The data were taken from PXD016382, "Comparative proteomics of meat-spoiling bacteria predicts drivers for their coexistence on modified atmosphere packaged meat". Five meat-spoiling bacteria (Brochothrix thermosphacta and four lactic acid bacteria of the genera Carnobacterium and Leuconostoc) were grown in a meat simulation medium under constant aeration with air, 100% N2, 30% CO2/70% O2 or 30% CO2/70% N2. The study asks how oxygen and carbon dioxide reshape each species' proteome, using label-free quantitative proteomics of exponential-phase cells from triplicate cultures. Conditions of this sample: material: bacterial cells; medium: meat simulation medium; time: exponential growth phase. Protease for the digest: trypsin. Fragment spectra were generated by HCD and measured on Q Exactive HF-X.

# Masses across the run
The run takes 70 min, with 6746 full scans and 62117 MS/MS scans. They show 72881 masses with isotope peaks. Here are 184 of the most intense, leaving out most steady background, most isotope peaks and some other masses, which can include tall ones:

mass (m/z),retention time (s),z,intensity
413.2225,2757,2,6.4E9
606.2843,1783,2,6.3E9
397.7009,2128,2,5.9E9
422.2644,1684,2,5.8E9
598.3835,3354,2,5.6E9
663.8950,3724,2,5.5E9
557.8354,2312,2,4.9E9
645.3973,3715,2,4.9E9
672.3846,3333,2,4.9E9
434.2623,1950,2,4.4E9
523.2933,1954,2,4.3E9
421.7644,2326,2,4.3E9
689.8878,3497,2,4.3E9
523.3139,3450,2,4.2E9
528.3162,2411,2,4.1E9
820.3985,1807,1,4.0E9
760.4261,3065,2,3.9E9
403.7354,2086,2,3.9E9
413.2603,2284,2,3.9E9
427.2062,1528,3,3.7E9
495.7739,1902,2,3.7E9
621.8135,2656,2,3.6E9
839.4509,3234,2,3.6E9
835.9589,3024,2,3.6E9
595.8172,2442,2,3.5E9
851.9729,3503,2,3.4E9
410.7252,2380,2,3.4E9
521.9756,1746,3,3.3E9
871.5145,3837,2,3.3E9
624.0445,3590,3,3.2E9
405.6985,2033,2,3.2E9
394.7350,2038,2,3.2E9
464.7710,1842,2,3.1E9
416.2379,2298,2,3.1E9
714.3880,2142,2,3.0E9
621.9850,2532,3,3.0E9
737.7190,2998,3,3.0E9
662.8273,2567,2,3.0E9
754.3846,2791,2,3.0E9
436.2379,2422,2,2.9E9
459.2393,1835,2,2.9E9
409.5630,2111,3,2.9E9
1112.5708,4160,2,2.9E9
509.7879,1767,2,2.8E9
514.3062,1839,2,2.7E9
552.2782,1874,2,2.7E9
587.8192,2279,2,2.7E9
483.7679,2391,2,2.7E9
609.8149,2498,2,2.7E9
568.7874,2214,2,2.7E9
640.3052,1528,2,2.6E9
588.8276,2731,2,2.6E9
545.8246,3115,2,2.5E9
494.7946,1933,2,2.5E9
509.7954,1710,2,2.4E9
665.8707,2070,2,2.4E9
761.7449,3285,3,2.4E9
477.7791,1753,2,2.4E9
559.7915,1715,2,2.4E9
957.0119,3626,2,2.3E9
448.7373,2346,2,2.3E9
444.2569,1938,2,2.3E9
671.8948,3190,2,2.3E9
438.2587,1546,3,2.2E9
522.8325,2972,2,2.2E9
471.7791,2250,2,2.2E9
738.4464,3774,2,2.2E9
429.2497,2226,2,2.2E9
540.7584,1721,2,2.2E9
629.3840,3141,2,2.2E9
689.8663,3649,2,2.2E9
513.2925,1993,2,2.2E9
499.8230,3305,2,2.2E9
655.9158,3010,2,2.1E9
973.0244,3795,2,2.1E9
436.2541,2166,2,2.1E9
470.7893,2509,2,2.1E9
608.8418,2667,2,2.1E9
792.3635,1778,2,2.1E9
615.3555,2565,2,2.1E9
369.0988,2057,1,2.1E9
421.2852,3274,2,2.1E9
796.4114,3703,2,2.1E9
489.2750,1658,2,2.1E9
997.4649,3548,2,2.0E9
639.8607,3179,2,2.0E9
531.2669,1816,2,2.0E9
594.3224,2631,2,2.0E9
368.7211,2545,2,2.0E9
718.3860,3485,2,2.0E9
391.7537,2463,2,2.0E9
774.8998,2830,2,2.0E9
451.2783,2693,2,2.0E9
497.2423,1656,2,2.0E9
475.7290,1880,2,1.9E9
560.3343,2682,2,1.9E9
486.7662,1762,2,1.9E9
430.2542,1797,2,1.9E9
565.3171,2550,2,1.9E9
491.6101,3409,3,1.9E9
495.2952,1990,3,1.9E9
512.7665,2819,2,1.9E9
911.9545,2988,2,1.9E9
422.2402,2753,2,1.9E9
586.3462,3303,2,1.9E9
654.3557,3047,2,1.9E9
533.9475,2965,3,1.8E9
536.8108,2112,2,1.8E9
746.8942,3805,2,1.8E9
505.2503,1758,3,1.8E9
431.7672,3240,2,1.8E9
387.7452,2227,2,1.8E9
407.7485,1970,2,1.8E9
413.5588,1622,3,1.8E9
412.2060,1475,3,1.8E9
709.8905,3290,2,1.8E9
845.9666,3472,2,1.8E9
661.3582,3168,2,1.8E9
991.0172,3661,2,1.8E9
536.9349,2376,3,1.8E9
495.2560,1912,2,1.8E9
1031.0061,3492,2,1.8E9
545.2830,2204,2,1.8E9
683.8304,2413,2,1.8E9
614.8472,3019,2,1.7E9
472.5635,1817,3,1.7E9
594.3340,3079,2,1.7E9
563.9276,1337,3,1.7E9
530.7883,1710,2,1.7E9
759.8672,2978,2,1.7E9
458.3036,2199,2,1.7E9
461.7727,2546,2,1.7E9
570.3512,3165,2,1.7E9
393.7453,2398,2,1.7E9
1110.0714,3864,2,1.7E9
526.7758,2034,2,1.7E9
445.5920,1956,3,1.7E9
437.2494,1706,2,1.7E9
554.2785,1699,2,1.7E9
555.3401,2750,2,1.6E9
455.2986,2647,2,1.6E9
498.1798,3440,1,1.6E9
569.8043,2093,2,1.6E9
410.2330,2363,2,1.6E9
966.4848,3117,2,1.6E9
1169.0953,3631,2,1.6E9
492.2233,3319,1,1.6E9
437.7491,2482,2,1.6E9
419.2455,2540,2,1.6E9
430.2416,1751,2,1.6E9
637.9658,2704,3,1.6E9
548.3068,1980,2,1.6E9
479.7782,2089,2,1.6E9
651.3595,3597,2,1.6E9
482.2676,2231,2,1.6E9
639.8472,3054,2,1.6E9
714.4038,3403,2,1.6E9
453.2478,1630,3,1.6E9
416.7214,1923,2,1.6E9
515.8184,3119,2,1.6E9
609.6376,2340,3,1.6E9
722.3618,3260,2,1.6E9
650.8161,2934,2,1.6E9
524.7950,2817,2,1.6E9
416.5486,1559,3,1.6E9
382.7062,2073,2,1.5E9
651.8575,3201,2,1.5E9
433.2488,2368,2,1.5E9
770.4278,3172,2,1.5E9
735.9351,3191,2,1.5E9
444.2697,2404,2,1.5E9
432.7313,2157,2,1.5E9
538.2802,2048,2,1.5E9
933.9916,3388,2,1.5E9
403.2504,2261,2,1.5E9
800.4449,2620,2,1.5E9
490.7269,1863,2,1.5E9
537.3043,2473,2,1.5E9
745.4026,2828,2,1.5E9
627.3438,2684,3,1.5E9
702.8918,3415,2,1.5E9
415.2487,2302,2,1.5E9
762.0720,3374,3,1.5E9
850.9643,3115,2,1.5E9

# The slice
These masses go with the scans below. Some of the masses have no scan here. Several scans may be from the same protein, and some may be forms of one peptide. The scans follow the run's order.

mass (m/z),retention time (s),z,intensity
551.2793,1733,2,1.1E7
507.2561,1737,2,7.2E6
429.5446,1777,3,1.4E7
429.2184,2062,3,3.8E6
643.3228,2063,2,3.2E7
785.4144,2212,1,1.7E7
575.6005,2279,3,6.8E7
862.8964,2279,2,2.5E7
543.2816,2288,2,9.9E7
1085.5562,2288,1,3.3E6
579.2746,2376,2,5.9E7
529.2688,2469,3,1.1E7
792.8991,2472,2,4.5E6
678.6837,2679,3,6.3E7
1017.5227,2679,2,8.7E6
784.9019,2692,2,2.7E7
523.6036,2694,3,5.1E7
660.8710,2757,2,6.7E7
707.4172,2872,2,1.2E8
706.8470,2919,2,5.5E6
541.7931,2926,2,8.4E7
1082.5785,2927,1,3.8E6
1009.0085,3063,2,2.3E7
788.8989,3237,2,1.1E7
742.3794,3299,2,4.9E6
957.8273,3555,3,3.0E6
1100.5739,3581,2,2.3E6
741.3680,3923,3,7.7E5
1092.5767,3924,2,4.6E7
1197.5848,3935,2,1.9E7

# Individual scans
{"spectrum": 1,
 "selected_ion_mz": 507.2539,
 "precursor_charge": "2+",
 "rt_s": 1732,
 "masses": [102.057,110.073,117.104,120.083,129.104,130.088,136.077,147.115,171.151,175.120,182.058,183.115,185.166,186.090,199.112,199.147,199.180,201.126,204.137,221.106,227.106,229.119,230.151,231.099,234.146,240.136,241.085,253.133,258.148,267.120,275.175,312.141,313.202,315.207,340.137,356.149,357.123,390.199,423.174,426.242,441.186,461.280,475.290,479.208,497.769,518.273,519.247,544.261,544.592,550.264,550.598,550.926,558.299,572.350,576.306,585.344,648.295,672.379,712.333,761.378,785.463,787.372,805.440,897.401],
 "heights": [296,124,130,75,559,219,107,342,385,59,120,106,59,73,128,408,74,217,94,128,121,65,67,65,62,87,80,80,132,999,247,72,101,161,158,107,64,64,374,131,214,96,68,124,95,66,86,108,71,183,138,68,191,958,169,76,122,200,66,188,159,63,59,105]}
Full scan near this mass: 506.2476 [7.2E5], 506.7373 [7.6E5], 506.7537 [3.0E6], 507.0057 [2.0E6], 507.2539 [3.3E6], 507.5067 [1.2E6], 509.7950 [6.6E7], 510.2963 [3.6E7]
Shortlist:
  VH[Oxidation]LEEDAGK [leaning, 75%]
Ions assigned: {"147.115": "y1 +K", "204.137": "y2 +G", "275.175": "y3 +A", "519.247": "y5 +ED", "648.295": "y6 +E", "761.378": "y7 +L", "253.133": "b2 +VH[Oxidation]", "129.104": "y1-H2O", "130.088": "y1-NH3", "258.148": "y3-NH3", "897.401": "y8-NH3", "102.057": "immonium E", "110.073": "immonium H"}

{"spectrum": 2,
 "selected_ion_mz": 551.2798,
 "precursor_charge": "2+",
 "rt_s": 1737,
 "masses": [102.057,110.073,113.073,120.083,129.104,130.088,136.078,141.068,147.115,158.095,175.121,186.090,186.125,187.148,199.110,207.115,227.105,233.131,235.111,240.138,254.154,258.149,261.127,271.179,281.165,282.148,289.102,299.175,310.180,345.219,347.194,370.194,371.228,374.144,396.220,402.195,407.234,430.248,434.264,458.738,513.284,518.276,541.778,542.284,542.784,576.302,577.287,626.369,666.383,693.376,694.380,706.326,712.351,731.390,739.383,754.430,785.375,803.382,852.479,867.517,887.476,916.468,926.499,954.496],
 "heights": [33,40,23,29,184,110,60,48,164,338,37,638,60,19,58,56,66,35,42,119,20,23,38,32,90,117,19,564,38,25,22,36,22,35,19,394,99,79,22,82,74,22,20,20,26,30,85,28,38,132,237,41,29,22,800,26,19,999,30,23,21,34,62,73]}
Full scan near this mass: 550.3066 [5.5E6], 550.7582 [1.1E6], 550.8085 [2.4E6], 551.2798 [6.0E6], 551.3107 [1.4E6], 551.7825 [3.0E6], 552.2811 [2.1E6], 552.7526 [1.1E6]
Shortlist:
  NAIPEM[Oxidation]PASR [confident, 99%]
Ions assigned: {"175.121": "y1 +R", "430.248": "y4 +PAS", "577.287": "y5 +M[Oxidation]", "706.326": "y6 +E", "803.382": "y7 +P", "402.195": "y7 2+", "916.468": "y8 +I", "458.738": "y8 2+", "186.090": "b2 +NA", "299.175": "b3 +I", "513.284": "y5-CH4SO", "739.383": "y7-CH4SO", "785.375": "y7-H2O", "370.194": "y7-CH4SO 2+", "281.165": "b3-H2O", "282.148": "b3-NH3", "158.095": "a2", "271.179": "a3", "199.110": "PE-CO internal", "227.105": "PE internal", "374.144": "PEM[Oxidation] internal", "102.057": "immonium E"}

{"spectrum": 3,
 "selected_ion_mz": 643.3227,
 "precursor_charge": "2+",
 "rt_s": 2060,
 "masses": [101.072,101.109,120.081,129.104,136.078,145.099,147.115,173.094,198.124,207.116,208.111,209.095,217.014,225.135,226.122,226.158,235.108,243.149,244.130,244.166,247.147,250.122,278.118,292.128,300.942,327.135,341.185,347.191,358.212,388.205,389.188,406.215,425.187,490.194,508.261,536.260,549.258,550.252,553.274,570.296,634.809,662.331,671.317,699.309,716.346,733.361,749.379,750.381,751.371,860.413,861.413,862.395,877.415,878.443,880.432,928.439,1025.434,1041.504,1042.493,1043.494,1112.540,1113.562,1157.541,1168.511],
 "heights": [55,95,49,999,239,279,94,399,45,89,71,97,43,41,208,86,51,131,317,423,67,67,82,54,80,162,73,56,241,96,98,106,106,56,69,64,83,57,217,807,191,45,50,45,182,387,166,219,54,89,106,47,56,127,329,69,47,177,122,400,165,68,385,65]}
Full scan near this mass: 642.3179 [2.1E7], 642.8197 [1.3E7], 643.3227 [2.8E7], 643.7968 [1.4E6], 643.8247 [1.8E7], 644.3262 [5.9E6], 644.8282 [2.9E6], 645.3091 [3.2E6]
Shortlist:
  KNYFYPDNPK [confident, 99%]
Ions assigned: {"147.115": "y1 +K", "244.166": "y2 +P", "358.212": "y3 +N", "570.296": "y5 +PD", "733.361": "y6 +Y", "880.432": "y7 +F", "1043.494": "y8 +Y", "1157.541": "y9 +N", "243.149": "b2 +KN", "406.215": "b3 +Y", "716.346": "b5 +FY", "928.439": "b7 +PD", "129.104": "y1-H2O", "226.158": "y2-H2O", "341.185": "y3-NH3", "225.135": "b2-H2O", "226.122": "b2-NH3", "388.205": "b3-H2O", "389.188": "b3-NH3", "536.260": "b4-NH3", "101.109": "a1", "634.809": "precursor-NH3 2+", "250.122": "NY-CO internal", "278.118": "NY internal", "327.135": "PDN internal", "425.187": "NYF internal", "120.081": "immonium F", "136.078": "immonium Y"}

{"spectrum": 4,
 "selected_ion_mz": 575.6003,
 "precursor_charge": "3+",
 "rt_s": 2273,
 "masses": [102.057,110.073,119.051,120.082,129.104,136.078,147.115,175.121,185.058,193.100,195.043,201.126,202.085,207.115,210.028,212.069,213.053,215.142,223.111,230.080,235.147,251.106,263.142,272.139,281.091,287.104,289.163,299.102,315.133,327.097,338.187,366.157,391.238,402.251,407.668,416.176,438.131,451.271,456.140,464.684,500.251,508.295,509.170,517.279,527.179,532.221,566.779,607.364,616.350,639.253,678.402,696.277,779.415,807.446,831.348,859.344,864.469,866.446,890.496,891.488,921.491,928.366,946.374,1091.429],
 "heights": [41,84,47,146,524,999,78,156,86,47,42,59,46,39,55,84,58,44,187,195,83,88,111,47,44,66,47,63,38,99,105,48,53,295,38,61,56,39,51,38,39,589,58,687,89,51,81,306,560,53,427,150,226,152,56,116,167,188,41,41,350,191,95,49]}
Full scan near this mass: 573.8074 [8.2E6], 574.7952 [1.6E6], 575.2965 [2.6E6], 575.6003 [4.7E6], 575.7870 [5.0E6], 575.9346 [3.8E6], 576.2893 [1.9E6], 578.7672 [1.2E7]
Shortlist:
  NNHGTDGYSYVDLNR [confident, 99%]
Ions assigned: {"175.121": "y1 +R", "289.163": "y2 +N", "402.251": "y3 +L", "517.279": "y4 +D", "616.350": "y5 +V", "779.415": "y6 +Y", "866.446": "y7 +S", "366.157": "b3 +NNH", "639.253": "b6 +GTD", "696.277": "b7 +G", "859.344": "b8 +Y", "946.374": "b9 +S", "272.139": "y2-NH3", "500.251": "y4-NH3", "212.069": "b2-NH3", "928.366": "b9-H2O", "464.684": "b9-H2O 2+", "1091.429": "b10-H2O", "831.348": "a8", "223.111": "YS-CO internal", "235.147": "YV-CO internal", "251.106": "YS internal", "263.142": "YV internal", "110.073": "immonium H", "136.078": "immonium Y"}
Likely interfering peptide: DNGGEAVGLYR (2+, m/z 575.78): b2 230.080, b3 287.104, y2 338.187, y3 451.271, y4 508.295, y5 607.364, y6 678.402, y7 807.446, y8 864.469, y9 921.491

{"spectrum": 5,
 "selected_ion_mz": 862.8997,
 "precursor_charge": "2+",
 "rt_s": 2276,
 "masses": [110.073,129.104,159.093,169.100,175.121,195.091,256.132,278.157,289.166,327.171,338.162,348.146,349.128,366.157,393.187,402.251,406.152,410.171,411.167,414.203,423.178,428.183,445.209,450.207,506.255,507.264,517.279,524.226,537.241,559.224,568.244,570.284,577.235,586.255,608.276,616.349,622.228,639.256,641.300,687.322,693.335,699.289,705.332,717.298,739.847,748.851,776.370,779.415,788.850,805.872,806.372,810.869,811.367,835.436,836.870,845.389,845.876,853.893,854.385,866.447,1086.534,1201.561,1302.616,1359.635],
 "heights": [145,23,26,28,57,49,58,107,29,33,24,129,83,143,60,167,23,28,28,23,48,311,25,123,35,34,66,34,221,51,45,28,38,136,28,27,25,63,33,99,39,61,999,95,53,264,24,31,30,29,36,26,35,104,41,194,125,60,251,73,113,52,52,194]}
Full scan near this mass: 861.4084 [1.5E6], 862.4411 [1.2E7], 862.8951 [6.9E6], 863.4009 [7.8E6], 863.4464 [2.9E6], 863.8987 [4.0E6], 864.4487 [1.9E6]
Same neutral mass as scan 4, at another charge and at about the same time. The peaks in common include that scan's b6, y1, y2, y3, y4, y5, y6 and y7.
Shortlist:
  NNHGTDGYSYVDLNR [confident, 99%]
Ions assigned: {"175.121": "y1 +R", "289.166": "y2 +N", "402.251": "y3 +L", "517.279": "y4 +D", "616.349": "y5 +V", "779.415": "y6 +Y", "866.447": "y7 +S", "1086.534": "y9 +GY", "1201.561": "y10 +D", "1302.616": "y11 +T", "1359.635": "y12 +G", "748.851": "y13 2+ +H", "805.872": "y14 2+ +N", "366.157": "b3 +NNH", "423.178": "b4 +G", "524.226": "b5 +T", "639.256": "b6 +D", "506.255": "y8-H2O 2+", "739.847": "y13-H2O 2+", "348.146": "b3-H2O", "349.128": "b3-NH3", "406.152": "b4-NH3", "622.228": "b6-NH3", "338.162": "a3", "853.893": "precursor-H2O 2+", "854.385": "precursor-NH3 2+", "411.167": "HGTD internal", "110.073": "immonium H", "806.372": "y14 2+ M+1"}

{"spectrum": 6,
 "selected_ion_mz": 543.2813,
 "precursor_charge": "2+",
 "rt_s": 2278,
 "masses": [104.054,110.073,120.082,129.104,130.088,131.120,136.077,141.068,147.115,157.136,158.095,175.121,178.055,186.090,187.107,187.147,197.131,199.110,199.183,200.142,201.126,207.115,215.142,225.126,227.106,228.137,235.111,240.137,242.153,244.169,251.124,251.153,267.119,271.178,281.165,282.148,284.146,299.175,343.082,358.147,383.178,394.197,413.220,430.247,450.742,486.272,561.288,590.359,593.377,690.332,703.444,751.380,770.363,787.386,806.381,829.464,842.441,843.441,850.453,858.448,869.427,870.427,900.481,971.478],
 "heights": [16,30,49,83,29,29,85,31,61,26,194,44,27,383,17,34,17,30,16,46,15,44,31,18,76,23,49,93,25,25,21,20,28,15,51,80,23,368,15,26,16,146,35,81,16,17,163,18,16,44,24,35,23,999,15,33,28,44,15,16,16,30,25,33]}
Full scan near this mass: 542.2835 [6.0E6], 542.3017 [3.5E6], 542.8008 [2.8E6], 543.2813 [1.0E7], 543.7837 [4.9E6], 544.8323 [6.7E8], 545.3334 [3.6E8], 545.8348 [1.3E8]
Relative to scan 2, this peptide measures about 16.00 Da lighter. Recurring here: scan 2's b2, b3, y1 and y4. Moved by the same mass, divided by the ion's charge: that scan's y5 to 561.288, y6 to 690.332, y7 to 787.386, y7 2+ to 394.197, y8 to 900.481.
Shortlist:
  NAIPEMPASR [confident, 99%]
Ions assigned: {"175.121": "y1 +R", "430.247": "y4 +PAS", "561.288": "y5 +M", "690.332": "y6 +E", "787.386": "y7 +P", "394.197": "y7 2+", "900.481": "y8 +I", "450.742": "y8 2+", "186.090": "b2 +NA", "299.175": "b3 +I", "413.220": "y4-NH3", "770.363": "y7-NH3", "281.165": "b3-H2O", "282.148": "b3-NH3", "158.095": "a2", "271.178": "a3", "199.110": "PE-CO internal", "227.106": "PE internal", "358.147": "PEM internal", "104.054": "immonium M"}

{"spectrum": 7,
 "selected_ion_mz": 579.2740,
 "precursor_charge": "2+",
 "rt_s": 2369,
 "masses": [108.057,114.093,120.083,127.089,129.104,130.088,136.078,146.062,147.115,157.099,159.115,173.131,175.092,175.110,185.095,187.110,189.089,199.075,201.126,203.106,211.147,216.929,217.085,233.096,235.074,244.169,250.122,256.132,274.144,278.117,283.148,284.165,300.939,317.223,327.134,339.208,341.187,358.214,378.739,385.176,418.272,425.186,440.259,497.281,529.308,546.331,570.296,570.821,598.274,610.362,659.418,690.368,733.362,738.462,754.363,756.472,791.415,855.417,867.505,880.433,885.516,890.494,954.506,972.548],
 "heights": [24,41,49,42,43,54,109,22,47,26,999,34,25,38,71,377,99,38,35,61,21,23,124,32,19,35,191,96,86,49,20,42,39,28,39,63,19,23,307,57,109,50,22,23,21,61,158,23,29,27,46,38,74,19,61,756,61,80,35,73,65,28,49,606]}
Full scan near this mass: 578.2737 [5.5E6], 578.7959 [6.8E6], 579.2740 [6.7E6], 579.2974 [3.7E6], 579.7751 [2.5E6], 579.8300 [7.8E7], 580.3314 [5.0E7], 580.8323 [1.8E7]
Relative to scan 3, the neutral mass is about 128.10 Da lighter. The peaks in common include scan 3's y1, y2, y3, y5, y6 and y7. Shifted by that mass: that scan's b3 to 278.117 (b2 here).
Shortlist:
  NYFYPDNPK [confident, 99%]
Ions assigned: {"147.115": "y1 +K", "244.169": "y2 +P", "358.214": "y3 +N", "570.296": "y5 +PD", "733.362": "y6 +Y", "880.433": "y7 +F", "278.117": "b2 +NY", "425.186": "b3 +F", "129.104": "y1-H2O", "130.088": "y1-NH3", "341.187": "y3-NH3", "250.122": "a2", "120.083": "immonium F", "136.078": "immonium Y"}

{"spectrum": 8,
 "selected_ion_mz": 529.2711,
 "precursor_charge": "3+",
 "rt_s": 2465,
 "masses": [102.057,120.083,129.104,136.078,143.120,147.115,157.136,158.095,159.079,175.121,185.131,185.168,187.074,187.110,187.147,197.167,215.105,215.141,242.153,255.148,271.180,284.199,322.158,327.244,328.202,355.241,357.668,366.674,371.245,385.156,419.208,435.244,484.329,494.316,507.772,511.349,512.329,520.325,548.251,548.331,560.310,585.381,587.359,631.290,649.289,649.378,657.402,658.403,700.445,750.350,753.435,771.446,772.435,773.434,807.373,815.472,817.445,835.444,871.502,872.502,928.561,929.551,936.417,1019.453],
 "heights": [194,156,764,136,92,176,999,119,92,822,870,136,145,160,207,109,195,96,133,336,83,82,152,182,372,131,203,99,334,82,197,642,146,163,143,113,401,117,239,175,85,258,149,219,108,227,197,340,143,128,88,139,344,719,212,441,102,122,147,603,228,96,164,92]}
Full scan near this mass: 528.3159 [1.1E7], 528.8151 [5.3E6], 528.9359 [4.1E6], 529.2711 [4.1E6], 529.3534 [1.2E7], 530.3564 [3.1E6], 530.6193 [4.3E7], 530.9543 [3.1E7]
Shortlist:
  RFDETTGETILM[Oxidation]R via the M+1 peak [confident, 99%]
Ions assigned: {"175.121": "y1 +R", "322.158": "y2 +M[Oxidation]", "435.244": "y3 +L", "548.331": "y4 +I", "649.378": "y5 +T", "835.444": "y7 +GE", "419.208": "b3 +RFD", "548.251": "b4 +E", "750.350": "b6 +TT", "807.373": "b7 +G", "936.417": "b8 +E", "158.095": "y1-NH3", "371.245": "y3-CH4SO", "484.329": "y4-CH4SO", "585.381": "y5-CH4SO", "771.446": "y7-CH4SO", "631.290": "b5-H2O", "366.674": "b6-H2O 2+", "1019.453": "b9-H2O", "102.057": "immonium E", "120.083": "immonium F"}

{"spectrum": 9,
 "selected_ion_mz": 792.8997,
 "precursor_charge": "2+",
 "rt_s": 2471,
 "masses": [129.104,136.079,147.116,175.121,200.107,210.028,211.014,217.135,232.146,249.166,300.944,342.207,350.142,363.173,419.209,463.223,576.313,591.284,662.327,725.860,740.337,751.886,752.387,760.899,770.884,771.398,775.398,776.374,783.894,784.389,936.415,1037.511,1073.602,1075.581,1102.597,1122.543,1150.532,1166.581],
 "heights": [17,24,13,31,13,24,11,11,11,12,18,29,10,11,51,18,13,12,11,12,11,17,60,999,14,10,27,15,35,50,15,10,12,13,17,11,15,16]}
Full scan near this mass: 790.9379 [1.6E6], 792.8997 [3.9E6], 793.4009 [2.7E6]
Shortlist:
  RFDETTGETILM[Oxidation]R [fairly confident, 90%]
Ions assigned: {"175.121": "y1 +R", "1037.511": "y9", "1166.581": "y10 +E", "419.209": "b3 +RFD", "936.415": "b8", "1150.532": "b10 +TI", "760.899": "precursor-CH4SO 2+", "783.894": "precursor-H2O 2+", "784.389": "precursor-NH3 2+"}

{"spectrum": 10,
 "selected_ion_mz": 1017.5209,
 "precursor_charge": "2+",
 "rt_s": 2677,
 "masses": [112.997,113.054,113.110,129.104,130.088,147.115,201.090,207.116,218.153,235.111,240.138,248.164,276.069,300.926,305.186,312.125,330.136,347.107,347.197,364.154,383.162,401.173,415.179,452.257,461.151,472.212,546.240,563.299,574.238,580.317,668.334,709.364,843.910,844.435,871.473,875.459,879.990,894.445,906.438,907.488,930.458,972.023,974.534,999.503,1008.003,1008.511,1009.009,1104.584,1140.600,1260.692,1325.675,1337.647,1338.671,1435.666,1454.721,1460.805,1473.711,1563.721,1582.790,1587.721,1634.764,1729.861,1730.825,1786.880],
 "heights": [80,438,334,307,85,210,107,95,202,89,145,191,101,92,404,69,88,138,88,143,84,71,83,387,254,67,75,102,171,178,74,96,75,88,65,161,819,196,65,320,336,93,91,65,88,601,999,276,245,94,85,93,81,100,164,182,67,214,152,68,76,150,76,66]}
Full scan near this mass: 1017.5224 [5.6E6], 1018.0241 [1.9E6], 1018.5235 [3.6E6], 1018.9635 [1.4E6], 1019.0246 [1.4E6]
Shortlist:
  C[Carbamidomethyl]DANISLRPIGQEQFGTK [confident, 99%]
Ions assigned: {"147.115": "y1 +K", "248.164": "y2 +T", "305.186": "y3 +G", "452.257": "y4 +F", "580.317": "y5 +Q", "709.364": "y6 +E", "894.445": "y8 +GQ", "1104.584": "y10 +PI", "1260.692": "y11 +R", "1460.805": "y13 +SL", "879.990": "y16 2+ +ANI", "276.069": "b2 +C[Carbamidomethyl]D", "347.107": "b3 +A", "461.151": "b4 +N", "574.238": "b5 +I", "930.458": "b8 +SLR", "1140.600": "b10 +PI", "1325.675": "b12 +GQ", "1454.721": "b13 +E", "1582.790": "b14 +Q", "1729.861": "b15 +F", "1786.880": "b16 +G", "129.104": "y1-H2O", "130.088": "y1-NH3", "871.473": "y16-NH3 2+", "546.240": "a5", "1008.511": "precursor-H2O 2+", "1009.009": "precursor-NH3 2+"}

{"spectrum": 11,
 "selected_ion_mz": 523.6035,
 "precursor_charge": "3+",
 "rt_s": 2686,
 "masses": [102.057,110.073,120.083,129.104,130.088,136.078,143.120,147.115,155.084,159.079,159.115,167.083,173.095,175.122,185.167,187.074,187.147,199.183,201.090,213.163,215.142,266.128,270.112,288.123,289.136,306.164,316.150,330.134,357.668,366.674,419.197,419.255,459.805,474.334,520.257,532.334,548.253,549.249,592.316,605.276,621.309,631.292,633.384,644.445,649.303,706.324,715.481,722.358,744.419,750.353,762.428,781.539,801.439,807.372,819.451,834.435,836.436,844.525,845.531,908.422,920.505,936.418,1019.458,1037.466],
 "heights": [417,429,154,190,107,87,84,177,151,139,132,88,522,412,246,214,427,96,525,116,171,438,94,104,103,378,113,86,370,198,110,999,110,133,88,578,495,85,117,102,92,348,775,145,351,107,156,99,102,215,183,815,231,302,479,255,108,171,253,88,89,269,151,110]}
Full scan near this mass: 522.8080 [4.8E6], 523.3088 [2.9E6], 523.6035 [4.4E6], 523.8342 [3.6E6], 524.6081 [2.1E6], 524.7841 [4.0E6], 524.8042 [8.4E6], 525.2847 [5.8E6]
Shortlist:
  RFDETTGETILMR [confident, 99%]
Ions assigned: {"175.122": "y1 +R", "306.164": "y2 +M", "532.334": "y4 +IL", "633.384": "y5 +T", "762.428": "y6 +E", "819.451": "y7 +G", "920.505": "y8 +T", "548.253": "b4", "649.303": "b5 +T", "750.353": "b6 +T", "807.372": "b7 +G", "936.418": "b8 +E", "1037.466": "b9 +T", "289.136": "y2-NH3", "744.419": "y6-H2O", "801.439": "y7-H2O", "631.292": "b5-H2O", "316.150": "b5-H2O 2+", "366.674": "b6-H2O 2+", "1019.458": "b9-H2O", "520.257": "a4", "621.309": "a5", "722.358": "a6", "908.422": "a8", "270.112": "TGE-H2O internal", "288.123": "TGE internal", "102.057": "immonium E", "120.083": "immonium F"}

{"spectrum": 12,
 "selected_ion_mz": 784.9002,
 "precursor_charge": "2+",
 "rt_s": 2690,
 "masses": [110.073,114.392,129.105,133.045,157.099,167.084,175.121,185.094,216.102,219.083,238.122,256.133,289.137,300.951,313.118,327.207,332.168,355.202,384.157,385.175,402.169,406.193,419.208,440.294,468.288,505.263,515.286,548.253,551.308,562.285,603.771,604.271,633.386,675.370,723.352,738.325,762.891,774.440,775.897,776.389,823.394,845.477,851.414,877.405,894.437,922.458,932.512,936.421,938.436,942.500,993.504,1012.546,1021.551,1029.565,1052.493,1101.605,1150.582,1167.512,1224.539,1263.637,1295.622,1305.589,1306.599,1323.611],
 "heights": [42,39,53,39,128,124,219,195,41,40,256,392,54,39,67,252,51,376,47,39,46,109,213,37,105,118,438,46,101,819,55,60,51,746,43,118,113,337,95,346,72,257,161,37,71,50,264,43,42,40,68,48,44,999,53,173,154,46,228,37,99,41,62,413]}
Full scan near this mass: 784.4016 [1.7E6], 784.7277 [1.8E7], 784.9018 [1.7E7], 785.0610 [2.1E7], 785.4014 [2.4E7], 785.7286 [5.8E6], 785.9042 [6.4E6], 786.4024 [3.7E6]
Same neutral mass as scan 11, in a different charge state and at about the same time. Shared peaks include that scan's b4, b8, y1 and y5.
Shortlist:
  RFDETTGETILMR [fairly confident, 90%]
Ions assigned: {"175.121": "y1 +R", "633.386": "y5", "1021.551": "y9", "1150.582": "y10 +E", "419.208": "b3 +RFD", "548.253": "b4 +E", "936.421": "b8", "1263.637": "b11 +TIL", "289.137": "y2-NH3", "775.897": "precursor-H2O 2+", "776.389": "precursor-NH3 2+"}
Likely interfering peptide: GGTDAGAAHISNNGVPSAVIGVC[Carbamidomethyl]AR (3+, m/z 784.40): b3 216.102, b5 402.169, y3 406.193, y4 505.263, y5 562.285, y6 675.370, b9 738.325, y7 774.440, y8 845.477, b10 851.414, y9 932.512, y10 1029.565, b12 1052.493

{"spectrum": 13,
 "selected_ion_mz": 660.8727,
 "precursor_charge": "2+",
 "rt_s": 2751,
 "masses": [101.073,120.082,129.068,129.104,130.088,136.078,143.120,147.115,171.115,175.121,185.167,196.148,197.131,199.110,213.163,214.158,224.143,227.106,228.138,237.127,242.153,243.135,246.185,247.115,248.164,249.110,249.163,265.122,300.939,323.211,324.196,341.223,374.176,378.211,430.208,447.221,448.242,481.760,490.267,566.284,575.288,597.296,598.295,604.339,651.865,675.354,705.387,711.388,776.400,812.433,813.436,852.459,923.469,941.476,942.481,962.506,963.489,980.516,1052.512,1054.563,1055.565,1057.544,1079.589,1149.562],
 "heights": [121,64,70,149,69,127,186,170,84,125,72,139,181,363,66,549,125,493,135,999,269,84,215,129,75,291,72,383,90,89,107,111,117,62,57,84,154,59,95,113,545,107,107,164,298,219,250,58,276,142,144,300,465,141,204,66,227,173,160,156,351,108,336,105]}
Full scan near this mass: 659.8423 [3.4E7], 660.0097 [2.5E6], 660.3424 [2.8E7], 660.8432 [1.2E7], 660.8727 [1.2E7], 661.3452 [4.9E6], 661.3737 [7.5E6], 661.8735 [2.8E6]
Shortlist:
  QIVQFTGVSDVK [confident, 99%]
Ions assigned: {"147.115": "y1 +K", "246.185": "y2 +V", "448.242": "y4 +SD", "604.339": "y6 +GV", "705.387": "y7 +T", "852.459": "y8 +F", "980.516": "y9 +Q", "1079.589": "y10 +V", "242.153": "b2 +QI", "341.223": "b3 +V", "129.104": "y1-H2O", "130.088": "y1-NH3", "962.506": "y9-H2O", "963.489": "y9-NH3", "481.760": "y9-H2O 2+", "224.143": "b2-H2O", "323.211": "b3-H2O", "324.196": "b3-NH3", "1057.544": "b10-H2O", "101.073": "a1", "214.158": "a2", "651.865": "precursor-H2O 2+", "120.082": "immonium F"}
Likely interfering peptide: GLPEFTGQSIDR (2+, m/z 660.34): b2 171.115, y1 175.121, y4 490.267, y6 675.354, y7 776.400, y8 923.469, y9 1052.512, y10 1149.562

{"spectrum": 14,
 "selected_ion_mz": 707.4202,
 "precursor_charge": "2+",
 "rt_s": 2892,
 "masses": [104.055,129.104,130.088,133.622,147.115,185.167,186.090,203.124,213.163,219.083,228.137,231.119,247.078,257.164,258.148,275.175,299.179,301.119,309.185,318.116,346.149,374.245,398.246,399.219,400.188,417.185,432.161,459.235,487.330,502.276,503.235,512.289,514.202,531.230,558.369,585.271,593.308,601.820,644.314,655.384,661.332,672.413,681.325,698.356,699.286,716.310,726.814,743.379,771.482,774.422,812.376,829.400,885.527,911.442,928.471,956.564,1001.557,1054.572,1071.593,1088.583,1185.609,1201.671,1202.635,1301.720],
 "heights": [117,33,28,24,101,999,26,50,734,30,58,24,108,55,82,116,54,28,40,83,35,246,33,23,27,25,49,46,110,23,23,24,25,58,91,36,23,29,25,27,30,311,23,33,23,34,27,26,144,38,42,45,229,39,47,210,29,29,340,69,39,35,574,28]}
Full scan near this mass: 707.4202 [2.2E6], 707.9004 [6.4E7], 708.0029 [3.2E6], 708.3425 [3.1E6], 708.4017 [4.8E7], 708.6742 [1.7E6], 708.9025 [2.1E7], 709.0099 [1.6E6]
Shortlist:
  VLLSGGIIQQETR [fairly confident, 90%]
Ions assigned: {"661.332": "y5", "774.422": "y6 +I", "1001.557": "y9 +GGI", "1088.583": "y10 +S", "1201.671": "y11 +L", "213.163": "b2 +VL", "644.314": "y5-NH3", "185.167": "a2", "228.137": "GGI internal", "258.148": "LSG internal"}
Likely interfering peptide: LVMDANVNAIVQK (2+, m/z 707.90): y1 147.115, y2 275.175, y3 374.245, b4 459.235, y4 487.330, y5 558.369, y6 672.413, y7 771.482, y8 885.527, b9 928.471, y9 956.564, y10 1071.593, y11 1202.635

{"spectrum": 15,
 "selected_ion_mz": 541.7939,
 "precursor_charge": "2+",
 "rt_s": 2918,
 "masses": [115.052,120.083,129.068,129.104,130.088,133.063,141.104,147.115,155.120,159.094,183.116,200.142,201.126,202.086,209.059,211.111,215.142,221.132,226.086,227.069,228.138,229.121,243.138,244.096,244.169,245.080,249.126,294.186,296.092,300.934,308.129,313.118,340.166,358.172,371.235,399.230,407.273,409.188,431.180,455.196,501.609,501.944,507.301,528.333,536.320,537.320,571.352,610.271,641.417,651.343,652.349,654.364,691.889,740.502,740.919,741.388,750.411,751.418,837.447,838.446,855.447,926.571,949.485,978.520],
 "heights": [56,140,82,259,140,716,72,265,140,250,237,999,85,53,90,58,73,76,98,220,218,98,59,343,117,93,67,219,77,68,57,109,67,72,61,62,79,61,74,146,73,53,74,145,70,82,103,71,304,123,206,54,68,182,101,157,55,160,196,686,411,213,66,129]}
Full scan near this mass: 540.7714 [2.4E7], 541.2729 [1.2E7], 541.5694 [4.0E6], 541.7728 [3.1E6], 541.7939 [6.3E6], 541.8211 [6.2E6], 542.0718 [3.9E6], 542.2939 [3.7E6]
Shortlist:
  NLNSFNFVK [confident, 98%]
Ions assigned: {"147.115": "y1 +K", "507.301": "y4 +NFV", "654.364": "y5 +F", "855.447": "y7 +NS", "228.138": "b2 +NL", "129.104": "y1-H2O", "130.088": "y1-NH3", "837.447": "y7-H2O", "211.111": "b2-NH3", "200.142": "a2", "120.083": "immonium F"}

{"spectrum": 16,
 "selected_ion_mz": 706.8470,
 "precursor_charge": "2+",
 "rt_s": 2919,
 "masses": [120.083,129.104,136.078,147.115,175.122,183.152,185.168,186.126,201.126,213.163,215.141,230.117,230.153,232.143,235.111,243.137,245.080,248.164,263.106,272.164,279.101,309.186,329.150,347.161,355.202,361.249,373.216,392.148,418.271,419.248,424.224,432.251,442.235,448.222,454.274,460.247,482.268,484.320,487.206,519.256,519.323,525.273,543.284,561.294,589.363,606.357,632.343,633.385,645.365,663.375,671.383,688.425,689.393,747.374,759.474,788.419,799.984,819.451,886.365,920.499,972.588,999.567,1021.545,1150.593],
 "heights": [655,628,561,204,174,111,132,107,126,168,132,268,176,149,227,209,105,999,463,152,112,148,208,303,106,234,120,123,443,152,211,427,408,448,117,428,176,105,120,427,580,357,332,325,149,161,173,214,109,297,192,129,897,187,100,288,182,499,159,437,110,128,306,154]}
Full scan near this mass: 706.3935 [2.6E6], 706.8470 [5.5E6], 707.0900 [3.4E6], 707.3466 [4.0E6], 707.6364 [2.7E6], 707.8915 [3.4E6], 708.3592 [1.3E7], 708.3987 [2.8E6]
Relative to scan 12, this peptide measures about 156.11 Da lighter. The peaks in common include scan 12's y1, y5, y9 and y10. Shifted by that mass: scan 12's b3 to 263.106 (b2 here), b4 to 392.148 (b3 here).
Shortlist:
  FDETTGETILMR [confident, 99%]
Ions assigned: {"175.122": "y1 +R", "419.248": "y3 +LM", "633.385": "y5 +TI", "819.451": "y7 +GE", "920.499": "y8 +T", "1021.545": "y9 +T", "1150.593": "y10 +E", "263.106": "b2 +FD", "392.148": "b3 +E", "235.111": "a2", "120.083": "immonium F"}

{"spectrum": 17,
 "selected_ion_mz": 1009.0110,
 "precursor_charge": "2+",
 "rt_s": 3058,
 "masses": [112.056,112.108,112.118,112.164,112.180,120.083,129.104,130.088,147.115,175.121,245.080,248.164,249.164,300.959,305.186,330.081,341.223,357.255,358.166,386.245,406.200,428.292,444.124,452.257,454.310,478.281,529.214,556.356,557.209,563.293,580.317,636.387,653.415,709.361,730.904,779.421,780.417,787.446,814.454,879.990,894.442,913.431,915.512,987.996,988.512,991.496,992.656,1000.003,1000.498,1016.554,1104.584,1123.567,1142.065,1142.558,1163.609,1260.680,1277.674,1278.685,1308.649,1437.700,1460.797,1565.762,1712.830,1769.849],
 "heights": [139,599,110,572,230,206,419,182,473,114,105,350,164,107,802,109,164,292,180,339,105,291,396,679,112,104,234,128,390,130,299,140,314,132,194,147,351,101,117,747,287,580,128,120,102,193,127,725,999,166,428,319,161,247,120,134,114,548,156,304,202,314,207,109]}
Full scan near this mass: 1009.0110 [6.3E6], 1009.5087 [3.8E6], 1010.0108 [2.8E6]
Compared with scan 10, the neutral mass is about 17.02 Da lighter. The peaks in common include that scan's y4, y5, y6, y8, y10, y11, y13 and y16 2+. Moved by the same mass: that scan's b3 to 330.081, b4 to 444.124, b5 to 557.209, b8 to 913.431, b10 to 1123.567.
Shortlist:
  C[Pyro-carbamidomethyl]DANISLRPIGQEQFGTK [leaning, 75%]
Ions assigned: {"147.115": "y1 +K", "248.164": "y2 +T", "305.186": "y3 +G", "452.257": "y4 +F", "580.317": "y5 +Q", "709.361": "y6 +E", "894.442": "y8 +GQ", "1104.584": "y10 +PI", "1260.680": "y11 +R", "1460.797": "y13 +SL", "730.904": "y13 2+", "787.446": "y14 2+ +I", "879.990": "y16 2+ +AN", "330.081": "b3 +C[Pyro-carbamidomethyl]DA", "444.124": "b4 +N", "557.209": "b5 +I", "913.431": "b8 +SLR", "1123.567": "b10 +PI", "1308.649": "b12 +GQ", "1437.700": "b13 +E", "1565.762": "b14 +Q", "1712.830": "b15 +F", "1769.849": "b16 +G", "129.104": "y1-H2O", "130.088": "y1-NH3", "563.293": "y5-NH3", "529.214": "a5", "1000.003": "precursor-H2O 2+", "1000.498": "precursor-NH3 2+", "120.083": "immonium F"}

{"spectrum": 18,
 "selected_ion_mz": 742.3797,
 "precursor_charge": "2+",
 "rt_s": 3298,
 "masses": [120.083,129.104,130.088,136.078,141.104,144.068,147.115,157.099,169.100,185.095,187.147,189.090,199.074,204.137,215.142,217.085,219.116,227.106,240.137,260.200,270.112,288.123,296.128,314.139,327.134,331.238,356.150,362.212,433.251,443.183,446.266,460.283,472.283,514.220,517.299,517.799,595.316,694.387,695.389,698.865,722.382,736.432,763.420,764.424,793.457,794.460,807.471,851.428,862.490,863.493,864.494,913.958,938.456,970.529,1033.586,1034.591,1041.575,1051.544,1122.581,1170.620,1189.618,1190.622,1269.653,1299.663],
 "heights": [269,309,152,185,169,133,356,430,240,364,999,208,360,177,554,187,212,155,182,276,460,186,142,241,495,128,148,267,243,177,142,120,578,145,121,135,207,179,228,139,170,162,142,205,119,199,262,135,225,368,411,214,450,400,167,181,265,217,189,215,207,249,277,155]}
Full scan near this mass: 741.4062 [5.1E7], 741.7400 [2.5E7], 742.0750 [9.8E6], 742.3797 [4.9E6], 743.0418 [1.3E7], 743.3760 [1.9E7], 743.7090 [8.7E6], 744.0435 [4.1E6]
Shortlist:
  SPEEAYAYLEALK [confident, 99%]
Ions assigned: {"147.115": "y1 +K", "260.200": "y2 +L", "331.238": "y3 +A", "460.283": "y4 +E", "736.432": "y6 +YL", "807.471": "y7 +A", "970.529": "y8 +Y", "1041.575": "y9 +A", "1170.620": "y10 +E", "1299.663": "y11 +E", "698.865": "y12 2+ +P", "185.095": "b2 +SP", "314.139": "b3 +E", "443.183": "b4 +E", "514.220": "b5 +A", "129.104": "y1-H2O", "130.088": "y1-NH3", "296.128": "b3-H2O", "157.099": "a2", "356.150": "PEE internal", "136.078": "immonium Y"}
Likely interfering peptide: TIFALSESYPDLK (2+, m/z 742.40): b2 215.142, b3 362.212, b4 433.251, y4 472.283, y6 722.382, y7 851.428, y8 938.456, y9 1051.544, y10 1122.581, y11 1269.653

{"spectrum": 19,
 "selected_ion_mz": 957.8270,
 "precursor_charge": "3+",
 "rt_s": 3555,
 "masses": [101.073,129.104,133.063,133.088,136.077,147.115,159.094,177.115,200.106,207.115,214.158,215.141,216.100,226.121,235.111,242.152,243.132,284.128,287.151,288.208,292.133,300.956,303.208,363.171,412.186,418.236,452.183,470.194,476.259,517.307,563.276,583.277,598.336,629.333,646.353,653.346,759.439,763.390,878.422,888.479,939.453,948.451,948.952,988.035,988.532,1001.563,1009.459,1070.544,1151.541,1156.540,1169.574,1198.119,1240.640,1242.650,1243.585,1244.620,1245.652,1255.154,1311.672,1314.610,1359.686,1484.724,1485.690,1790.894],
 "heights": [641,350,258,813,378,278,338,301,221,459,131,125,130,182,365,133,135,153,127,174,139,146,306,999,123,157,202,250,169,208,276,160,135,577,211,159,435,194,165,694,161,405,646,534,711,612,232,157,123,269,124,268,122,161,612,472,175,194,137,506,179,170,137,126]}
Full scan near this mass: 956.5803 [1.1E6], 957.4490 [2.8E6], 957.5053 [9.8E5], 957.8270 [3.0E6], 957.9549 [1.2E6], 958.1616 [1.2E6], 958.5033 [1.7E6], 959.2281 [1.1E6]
Shortlist:
  AYQISQFDKPIGYDGWIEIEVDGVK via the M+1 peak [confident, 98%]
Ions assigned: {"147.115": "y1 +K", "303.208": "y3 +GV", "418.236": "y4 +D", "517.307": "y5 +V", "646.353": "y6 +E", "759.439": "y7 +I", "888.479": "y8 +E", "1001.563": "y9 +I", "1359.686": "y12 +DGW", "1198.119": "y21 2+", "235.111": "b2 +AY", "363.171": "b3 +Q", "476.259": "b4 +I", "129.104": "y1-H2O", "629.333": "y6-NH3", "1245.652": "y22-H2O 2+", "207.115": "a2", "101.073": "immonium Q", "136.077": "immonium Y", "159.094": "immonium W"}

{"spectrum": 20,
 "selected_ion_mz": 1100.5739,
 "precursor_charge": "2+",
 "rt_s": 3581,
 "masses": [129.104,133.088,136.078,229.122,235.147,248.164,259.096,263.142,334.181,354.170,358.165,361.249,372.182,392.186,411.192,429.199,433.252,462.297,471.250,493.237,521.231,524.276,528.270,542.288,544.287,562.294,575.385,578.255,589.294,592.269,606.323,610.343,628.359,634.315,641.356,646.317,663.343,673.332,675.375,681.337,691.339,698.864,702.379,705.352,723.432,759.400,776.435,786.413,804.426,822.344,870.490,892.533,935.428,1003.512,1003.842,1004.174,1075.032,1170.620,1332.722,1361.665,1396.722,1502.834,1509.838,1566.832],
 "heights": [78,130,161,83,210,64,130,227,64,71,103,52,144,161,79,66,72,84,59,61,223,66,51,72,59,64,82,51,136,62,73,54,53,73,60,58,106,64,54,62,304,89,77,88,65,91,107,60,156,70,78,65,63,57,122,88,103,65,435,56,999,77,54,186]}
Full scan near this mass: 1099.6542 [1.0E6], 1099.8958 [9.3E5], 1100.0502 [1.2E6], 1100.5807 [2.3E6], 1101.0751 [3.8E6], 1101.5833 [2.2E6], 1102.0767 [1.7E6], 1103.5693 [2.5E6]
Shortlist:
  YVEELGLPEYDAM[Oxidation]VLTLTK [confident, 99%]
Ions assigned: {"248.164": "y2 +TK", "361.249": "y3 +L", "462.297": "y4 +T", "575.385": "y5 +L", "892.533": "y8 +AM[Oxidation]V", "1170.620": "y10 +YD", "1396.722": "y12 +PE", "698.864": "y12 2+", "1566.832": "y14 +GL", "263.142": "b2 +YV", "392.186": "b3 +E", "521.231": "b4 +E", "634.315": "b5 +L", "691.339": "b6 +G", "804.426": "b7 +L", "129.104": "y1-H2O", "1332.722": "y12-CH4SO", "1502.834": "y14-CH4SO", "673.332": "b6-H2O", "786.413": "b7-H2O", "235.147": "a2", "493.237": "a4", "606.323": "a5", "663.343": "a6", "776.435": "a7", "229.122": "VE internal", "259.096": "EE internal", "354.170": "EEL-H2O internal", "358.165": "VEE internal", "372.182": "EEL internal", "471.250": "VEEL internal", "136.078": "immonium Y"}

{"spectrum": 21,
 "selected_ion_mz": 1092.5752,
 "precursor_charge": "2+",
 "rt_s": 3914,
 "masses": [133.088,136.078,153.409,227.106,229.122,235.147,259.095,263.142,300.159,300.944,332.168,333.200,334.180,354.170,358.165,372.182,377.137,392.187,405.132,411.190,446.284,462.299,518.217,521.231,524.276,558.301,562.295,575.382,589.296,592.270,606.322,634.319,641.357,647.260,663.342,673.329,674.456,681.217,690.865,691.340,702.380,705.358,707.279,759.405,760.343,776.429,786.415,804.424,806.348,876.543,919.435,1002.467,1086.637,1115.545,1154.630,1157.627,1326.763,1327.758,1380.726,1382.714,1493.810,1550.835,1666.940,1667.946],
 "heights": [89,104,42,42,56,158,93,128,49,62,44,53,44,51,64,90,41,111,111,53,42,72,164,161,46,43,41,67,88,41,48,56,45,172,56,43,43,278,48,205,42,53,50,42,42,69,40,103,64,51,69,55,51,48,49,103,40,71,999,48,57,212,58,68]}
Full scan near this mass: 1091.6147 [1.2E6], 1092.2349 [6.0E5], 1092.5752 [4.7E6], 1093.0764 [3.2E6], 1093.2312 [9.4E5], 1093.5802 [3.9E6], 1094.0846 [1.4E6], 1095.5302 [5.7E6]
Against scan 20, the neutral mass is about 16.00 Da lighter. Recurring here: scan 20's b2, b3, b4, b5, b6, b7, y4 and y5. Shifted by that mass, divided by the ion's charge: that scan's y10 to 1154.630, y12 to 1380.726, y12 2+ to 690.865, y14 to 1550.835.
Shortlist:
  YVEELGLPEYDAMVLTLTK [confident, 99%]
Ions assigned: {"462.299": "y4", "575.382": "y5 +L", "674.456": "y6 +V", "1154.630": "y10", "1380.726": "y12 +PE", "690.865": "y12 2+", "1493.810": "y13 +L", "1550.835": "y14 +G", "263.142": "b2 +YV", "392.187": "b3 +E", "521.231": "b4 +E", "634.319": "b5 +L", "691.340": "b6 +G", "804.424": "b7 +L", "673.329": "b6-H2O", "786.415": "b7-H2O", "235.147": "a2", "606.322": "a5", "663.342": "a6", "776.429": "a7", "227.106": "PE internal", "229.122": "VE internal", "259.095": "EE internal", "300.159": "ELG internal", "354.170": "EEL-H2O internal", "358.165": "VEE internal", "372.182": "EEL internal", "707.279": "PEYDAM internal", "136.078": "immonium Y"}

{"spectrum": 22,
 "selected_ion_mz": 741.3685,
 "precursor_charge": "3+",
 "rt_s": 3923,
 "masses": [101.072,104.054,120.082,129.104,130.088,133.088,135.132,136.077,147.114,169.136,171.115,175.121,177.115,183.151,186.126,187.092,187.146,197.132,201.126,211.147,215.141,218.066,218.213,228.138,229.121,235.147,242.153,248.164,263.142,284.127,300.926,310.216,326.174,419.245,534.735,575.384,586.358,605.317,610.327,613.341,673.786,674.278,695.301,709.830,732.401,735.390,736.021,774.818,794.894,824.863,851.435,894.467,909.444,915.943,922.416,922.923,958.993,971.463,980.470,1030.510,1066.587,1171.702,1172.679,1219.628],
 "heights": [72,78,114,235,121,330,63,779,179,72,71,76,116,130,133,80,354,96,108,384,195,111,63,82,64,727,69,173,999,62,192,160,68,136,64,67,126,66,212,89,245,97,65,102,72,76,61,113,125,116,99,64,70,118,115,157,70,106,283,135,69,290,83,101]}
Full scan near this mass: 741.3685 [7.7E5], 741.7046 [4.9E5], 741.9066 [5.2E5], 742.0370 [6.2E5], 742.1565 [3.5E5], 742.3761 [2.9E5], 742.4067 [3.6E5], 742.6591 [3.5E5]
Compared with scan 21, the neutral mass is about 37.95 Da heavier. Shared peaks include that scan's b2 and y5. Shifted by that mass, divided by the ion's charge: scan 21's y12 2+ to 709.830.
Shortlist:
  YVEELGLPEYDAMVLTLTK with a calcium ion in place of two protons (+37.947 Da); the site is not settled [fairly confident, 90%]
Ions assigned: {"147.114": "y1 +K", "248.164": "y2 +T", "575.384": "y5 +LTL", "709.830": "y12 2+", "794.894": "y14 2+ +GL", "851.435": "y15 2+ +L", "915.943": "y16 2+ +E", "980.470": "y17 2+ +E", "263.142": "b2 +YV", "1030.510": "b9", "129.104": "y1-H2O", "130.088": "y1-NH3", "971.463": "y17-H2O 2+", "235.147": "a2", "171.115": "LG internal", "183.151": "LP-CO internal", "187.146": "LT-CO internal", "197.132": "LT-H2O internal", "201.126": "VE-CO internal", "211.147": "LP internal", "215.141": "LT internal", "229.121": "VE internal", "104.054": "immonium M", "136.077": "immonium Y"}

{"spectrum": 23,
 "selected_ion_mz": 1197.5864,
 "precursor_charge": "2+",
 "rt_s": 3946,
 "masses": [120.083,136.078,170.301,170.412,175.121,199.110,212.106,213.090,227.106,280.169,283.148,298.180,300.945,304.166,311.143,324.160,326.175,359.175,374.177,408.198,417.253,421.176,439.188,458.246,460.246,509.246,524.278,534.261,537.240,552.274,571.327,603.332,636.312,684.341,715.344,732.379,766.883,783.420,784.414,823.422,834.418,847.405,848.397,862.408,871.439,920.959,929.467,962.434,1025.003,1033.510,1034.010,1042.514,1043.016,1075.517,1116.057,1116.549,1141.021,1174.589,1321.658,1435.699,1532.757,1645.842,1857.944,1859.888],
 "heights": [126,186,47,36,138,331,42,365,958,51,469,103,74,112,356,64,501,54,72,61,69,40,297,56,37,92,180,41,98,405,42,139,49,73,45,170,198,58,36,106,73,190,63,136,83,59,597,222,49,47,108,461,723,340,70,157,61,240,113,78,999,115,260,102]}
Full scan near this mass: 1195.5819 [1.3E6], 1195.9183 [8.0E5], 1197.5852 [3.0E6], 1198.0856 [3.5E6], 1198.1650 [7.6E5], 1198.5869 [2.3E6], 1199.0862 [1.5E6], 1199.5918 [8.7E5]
Shortlist:
  YFPEPDLPNFVIDDEWIER [confident, 99%]
Ions assigned: {"175.121": "y1 +R", "304.166": "y2 +E", "417.253": "y3 +I", "603.332": "y4 +W", "732.379": "y5 +E", "847.405": "y6 +D", "962.434": "y7 +D", "1075.517": "y8 +I", "1174.589": "y9 +V", "1321.658": "y10 +F", "1435.699": "y11 +N", "1532.757": "y12 +P", "766.883": "y12 2+", "1645.842": "y13 +L", "823.422": "y13 2+", "929.467": "y15 2+ +PD", "1042.514": "y17 2+ +PE", "1116.057": "y18 2+ +F", "311.143": "b2 +YF", "408.198": "b3 +P", "537.240": "b4 +E", "862.408": "b7 +PDL", "715.344": "y5-NH3", "920.959": "y15-NH3 2+", "1033.510": "y17-H2O 2+", "1034.010": "y17-NH3 2+", "283.148": "a2", "509.246": "a4", "834.418": "a7", "199.110": "PE-CO internal", "212.106": "PN internal", "213.090": "PD internal", "227.106": "PE internal", "324.160": "PEP internal", "326.175": "PDL internal", "359.175": "PNF internal", "374.177": "FPE internal", "439.188": "PEPD internal", "458.246": "PNFV internal", "552.274": "PEPDL internal", "684.341": "PDLPNF internal", "120.083": "immonium F", "136.078": "immonium Y", "1043.016": "y17 2+ M+1", "1116.549": "y18 2+ M+1"}

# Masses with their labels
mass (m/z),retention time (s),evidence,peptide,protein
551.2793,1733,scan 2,NAIPEM[Oxidation]PASR,gatB
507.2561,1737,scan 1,VH[Oxidation]LEEDAGK (uncertain),"gatB, if the peptide is right"
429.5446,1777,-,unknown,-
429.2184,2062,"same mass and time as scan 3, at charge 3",KNYFYPDNPK,gatB
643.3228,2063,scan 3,KNYFYPDNPK,gatB
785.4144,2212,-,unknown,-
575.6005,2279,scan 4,NNHGTDGYSYVDLNR,gatB
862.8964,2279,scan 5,NNHGTDGYSYVDLNR,gatB
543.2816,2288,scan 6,NAIPEMPASR,gatB
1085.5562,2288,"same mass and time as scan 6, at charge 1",NAIPEMPASR,gatB
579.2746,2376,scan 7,NYFYPDNPK,gatB
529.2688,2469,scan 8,RFDETTGETILM[Oxidation]R via the M+1 peak,gatB
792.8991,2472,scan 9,RFDETTGETILM[Oxidation]R,gatB
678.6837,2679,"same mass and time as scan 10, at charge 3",C[Carbamidomethyl]DANISLRPIGQEQFGTK,gatB
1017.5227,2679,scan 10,C[Carbamidomethyl]DANISLRPIGQEQFGTK,gatB
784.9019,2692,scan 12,RFDETTGETILMR,gatB
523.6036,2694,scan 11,RFDETTGETILMR,gatB
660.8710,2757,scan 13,QIVQFTGVSDVK,gatB
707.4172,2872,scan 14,VLLSGGIIQQETR,gatB
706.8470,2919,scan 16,FDETTGETILMR,gatB
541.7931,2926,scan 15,NLNSFNFVK,gatB
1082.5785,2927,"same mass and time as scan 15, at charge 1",NLNSFNFVK,gatB
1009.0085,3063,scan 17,C[Pyro-carbamidomethyl]DANISLRPIGQEQFGTK (uncertain),"gatB, if the peptide is right"
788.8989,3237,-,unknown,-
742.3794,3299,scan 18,SPEEAYAYLEALK,gatB
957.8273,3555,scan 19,AYQISQFDKPIGYDGWIEIEVDGVK via the M+1 peak,gatB
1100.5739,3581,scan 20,YVEELGLPEYDAM[Oxidation]VLTLTK,gatB
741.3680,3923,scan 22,"YVEELGLPEYDAMVLTLTK and a calcium ion in place of two protons (+37.947 Da), position not fixed by the fragments",gatB
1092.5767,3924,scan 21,YVEELGLPEYDAMVLTLTK,gatB
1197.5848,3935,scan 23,YFPEPDLPNFVIDDEWIER,gatB

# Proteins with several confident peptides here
- Scans 2, 3, 4, 5, 6, 7, 8, 9, 10, 11, 12, 13, 14, 15, 16, 18, 19, 20, 21, 22 and 23: 14 peptides of Aspartyl/glutamyl-tRNA(Asn/Gln) amidotransferase subunit B (gatB, A0A2R7ZYQ8). These scans cover residues 79-113, 130-144, 160-184, 192-209, 214-222, 235-260, 270-288, 291-300 and 304-322 of its 476 residues. Scans 1 and 17 may belong here too.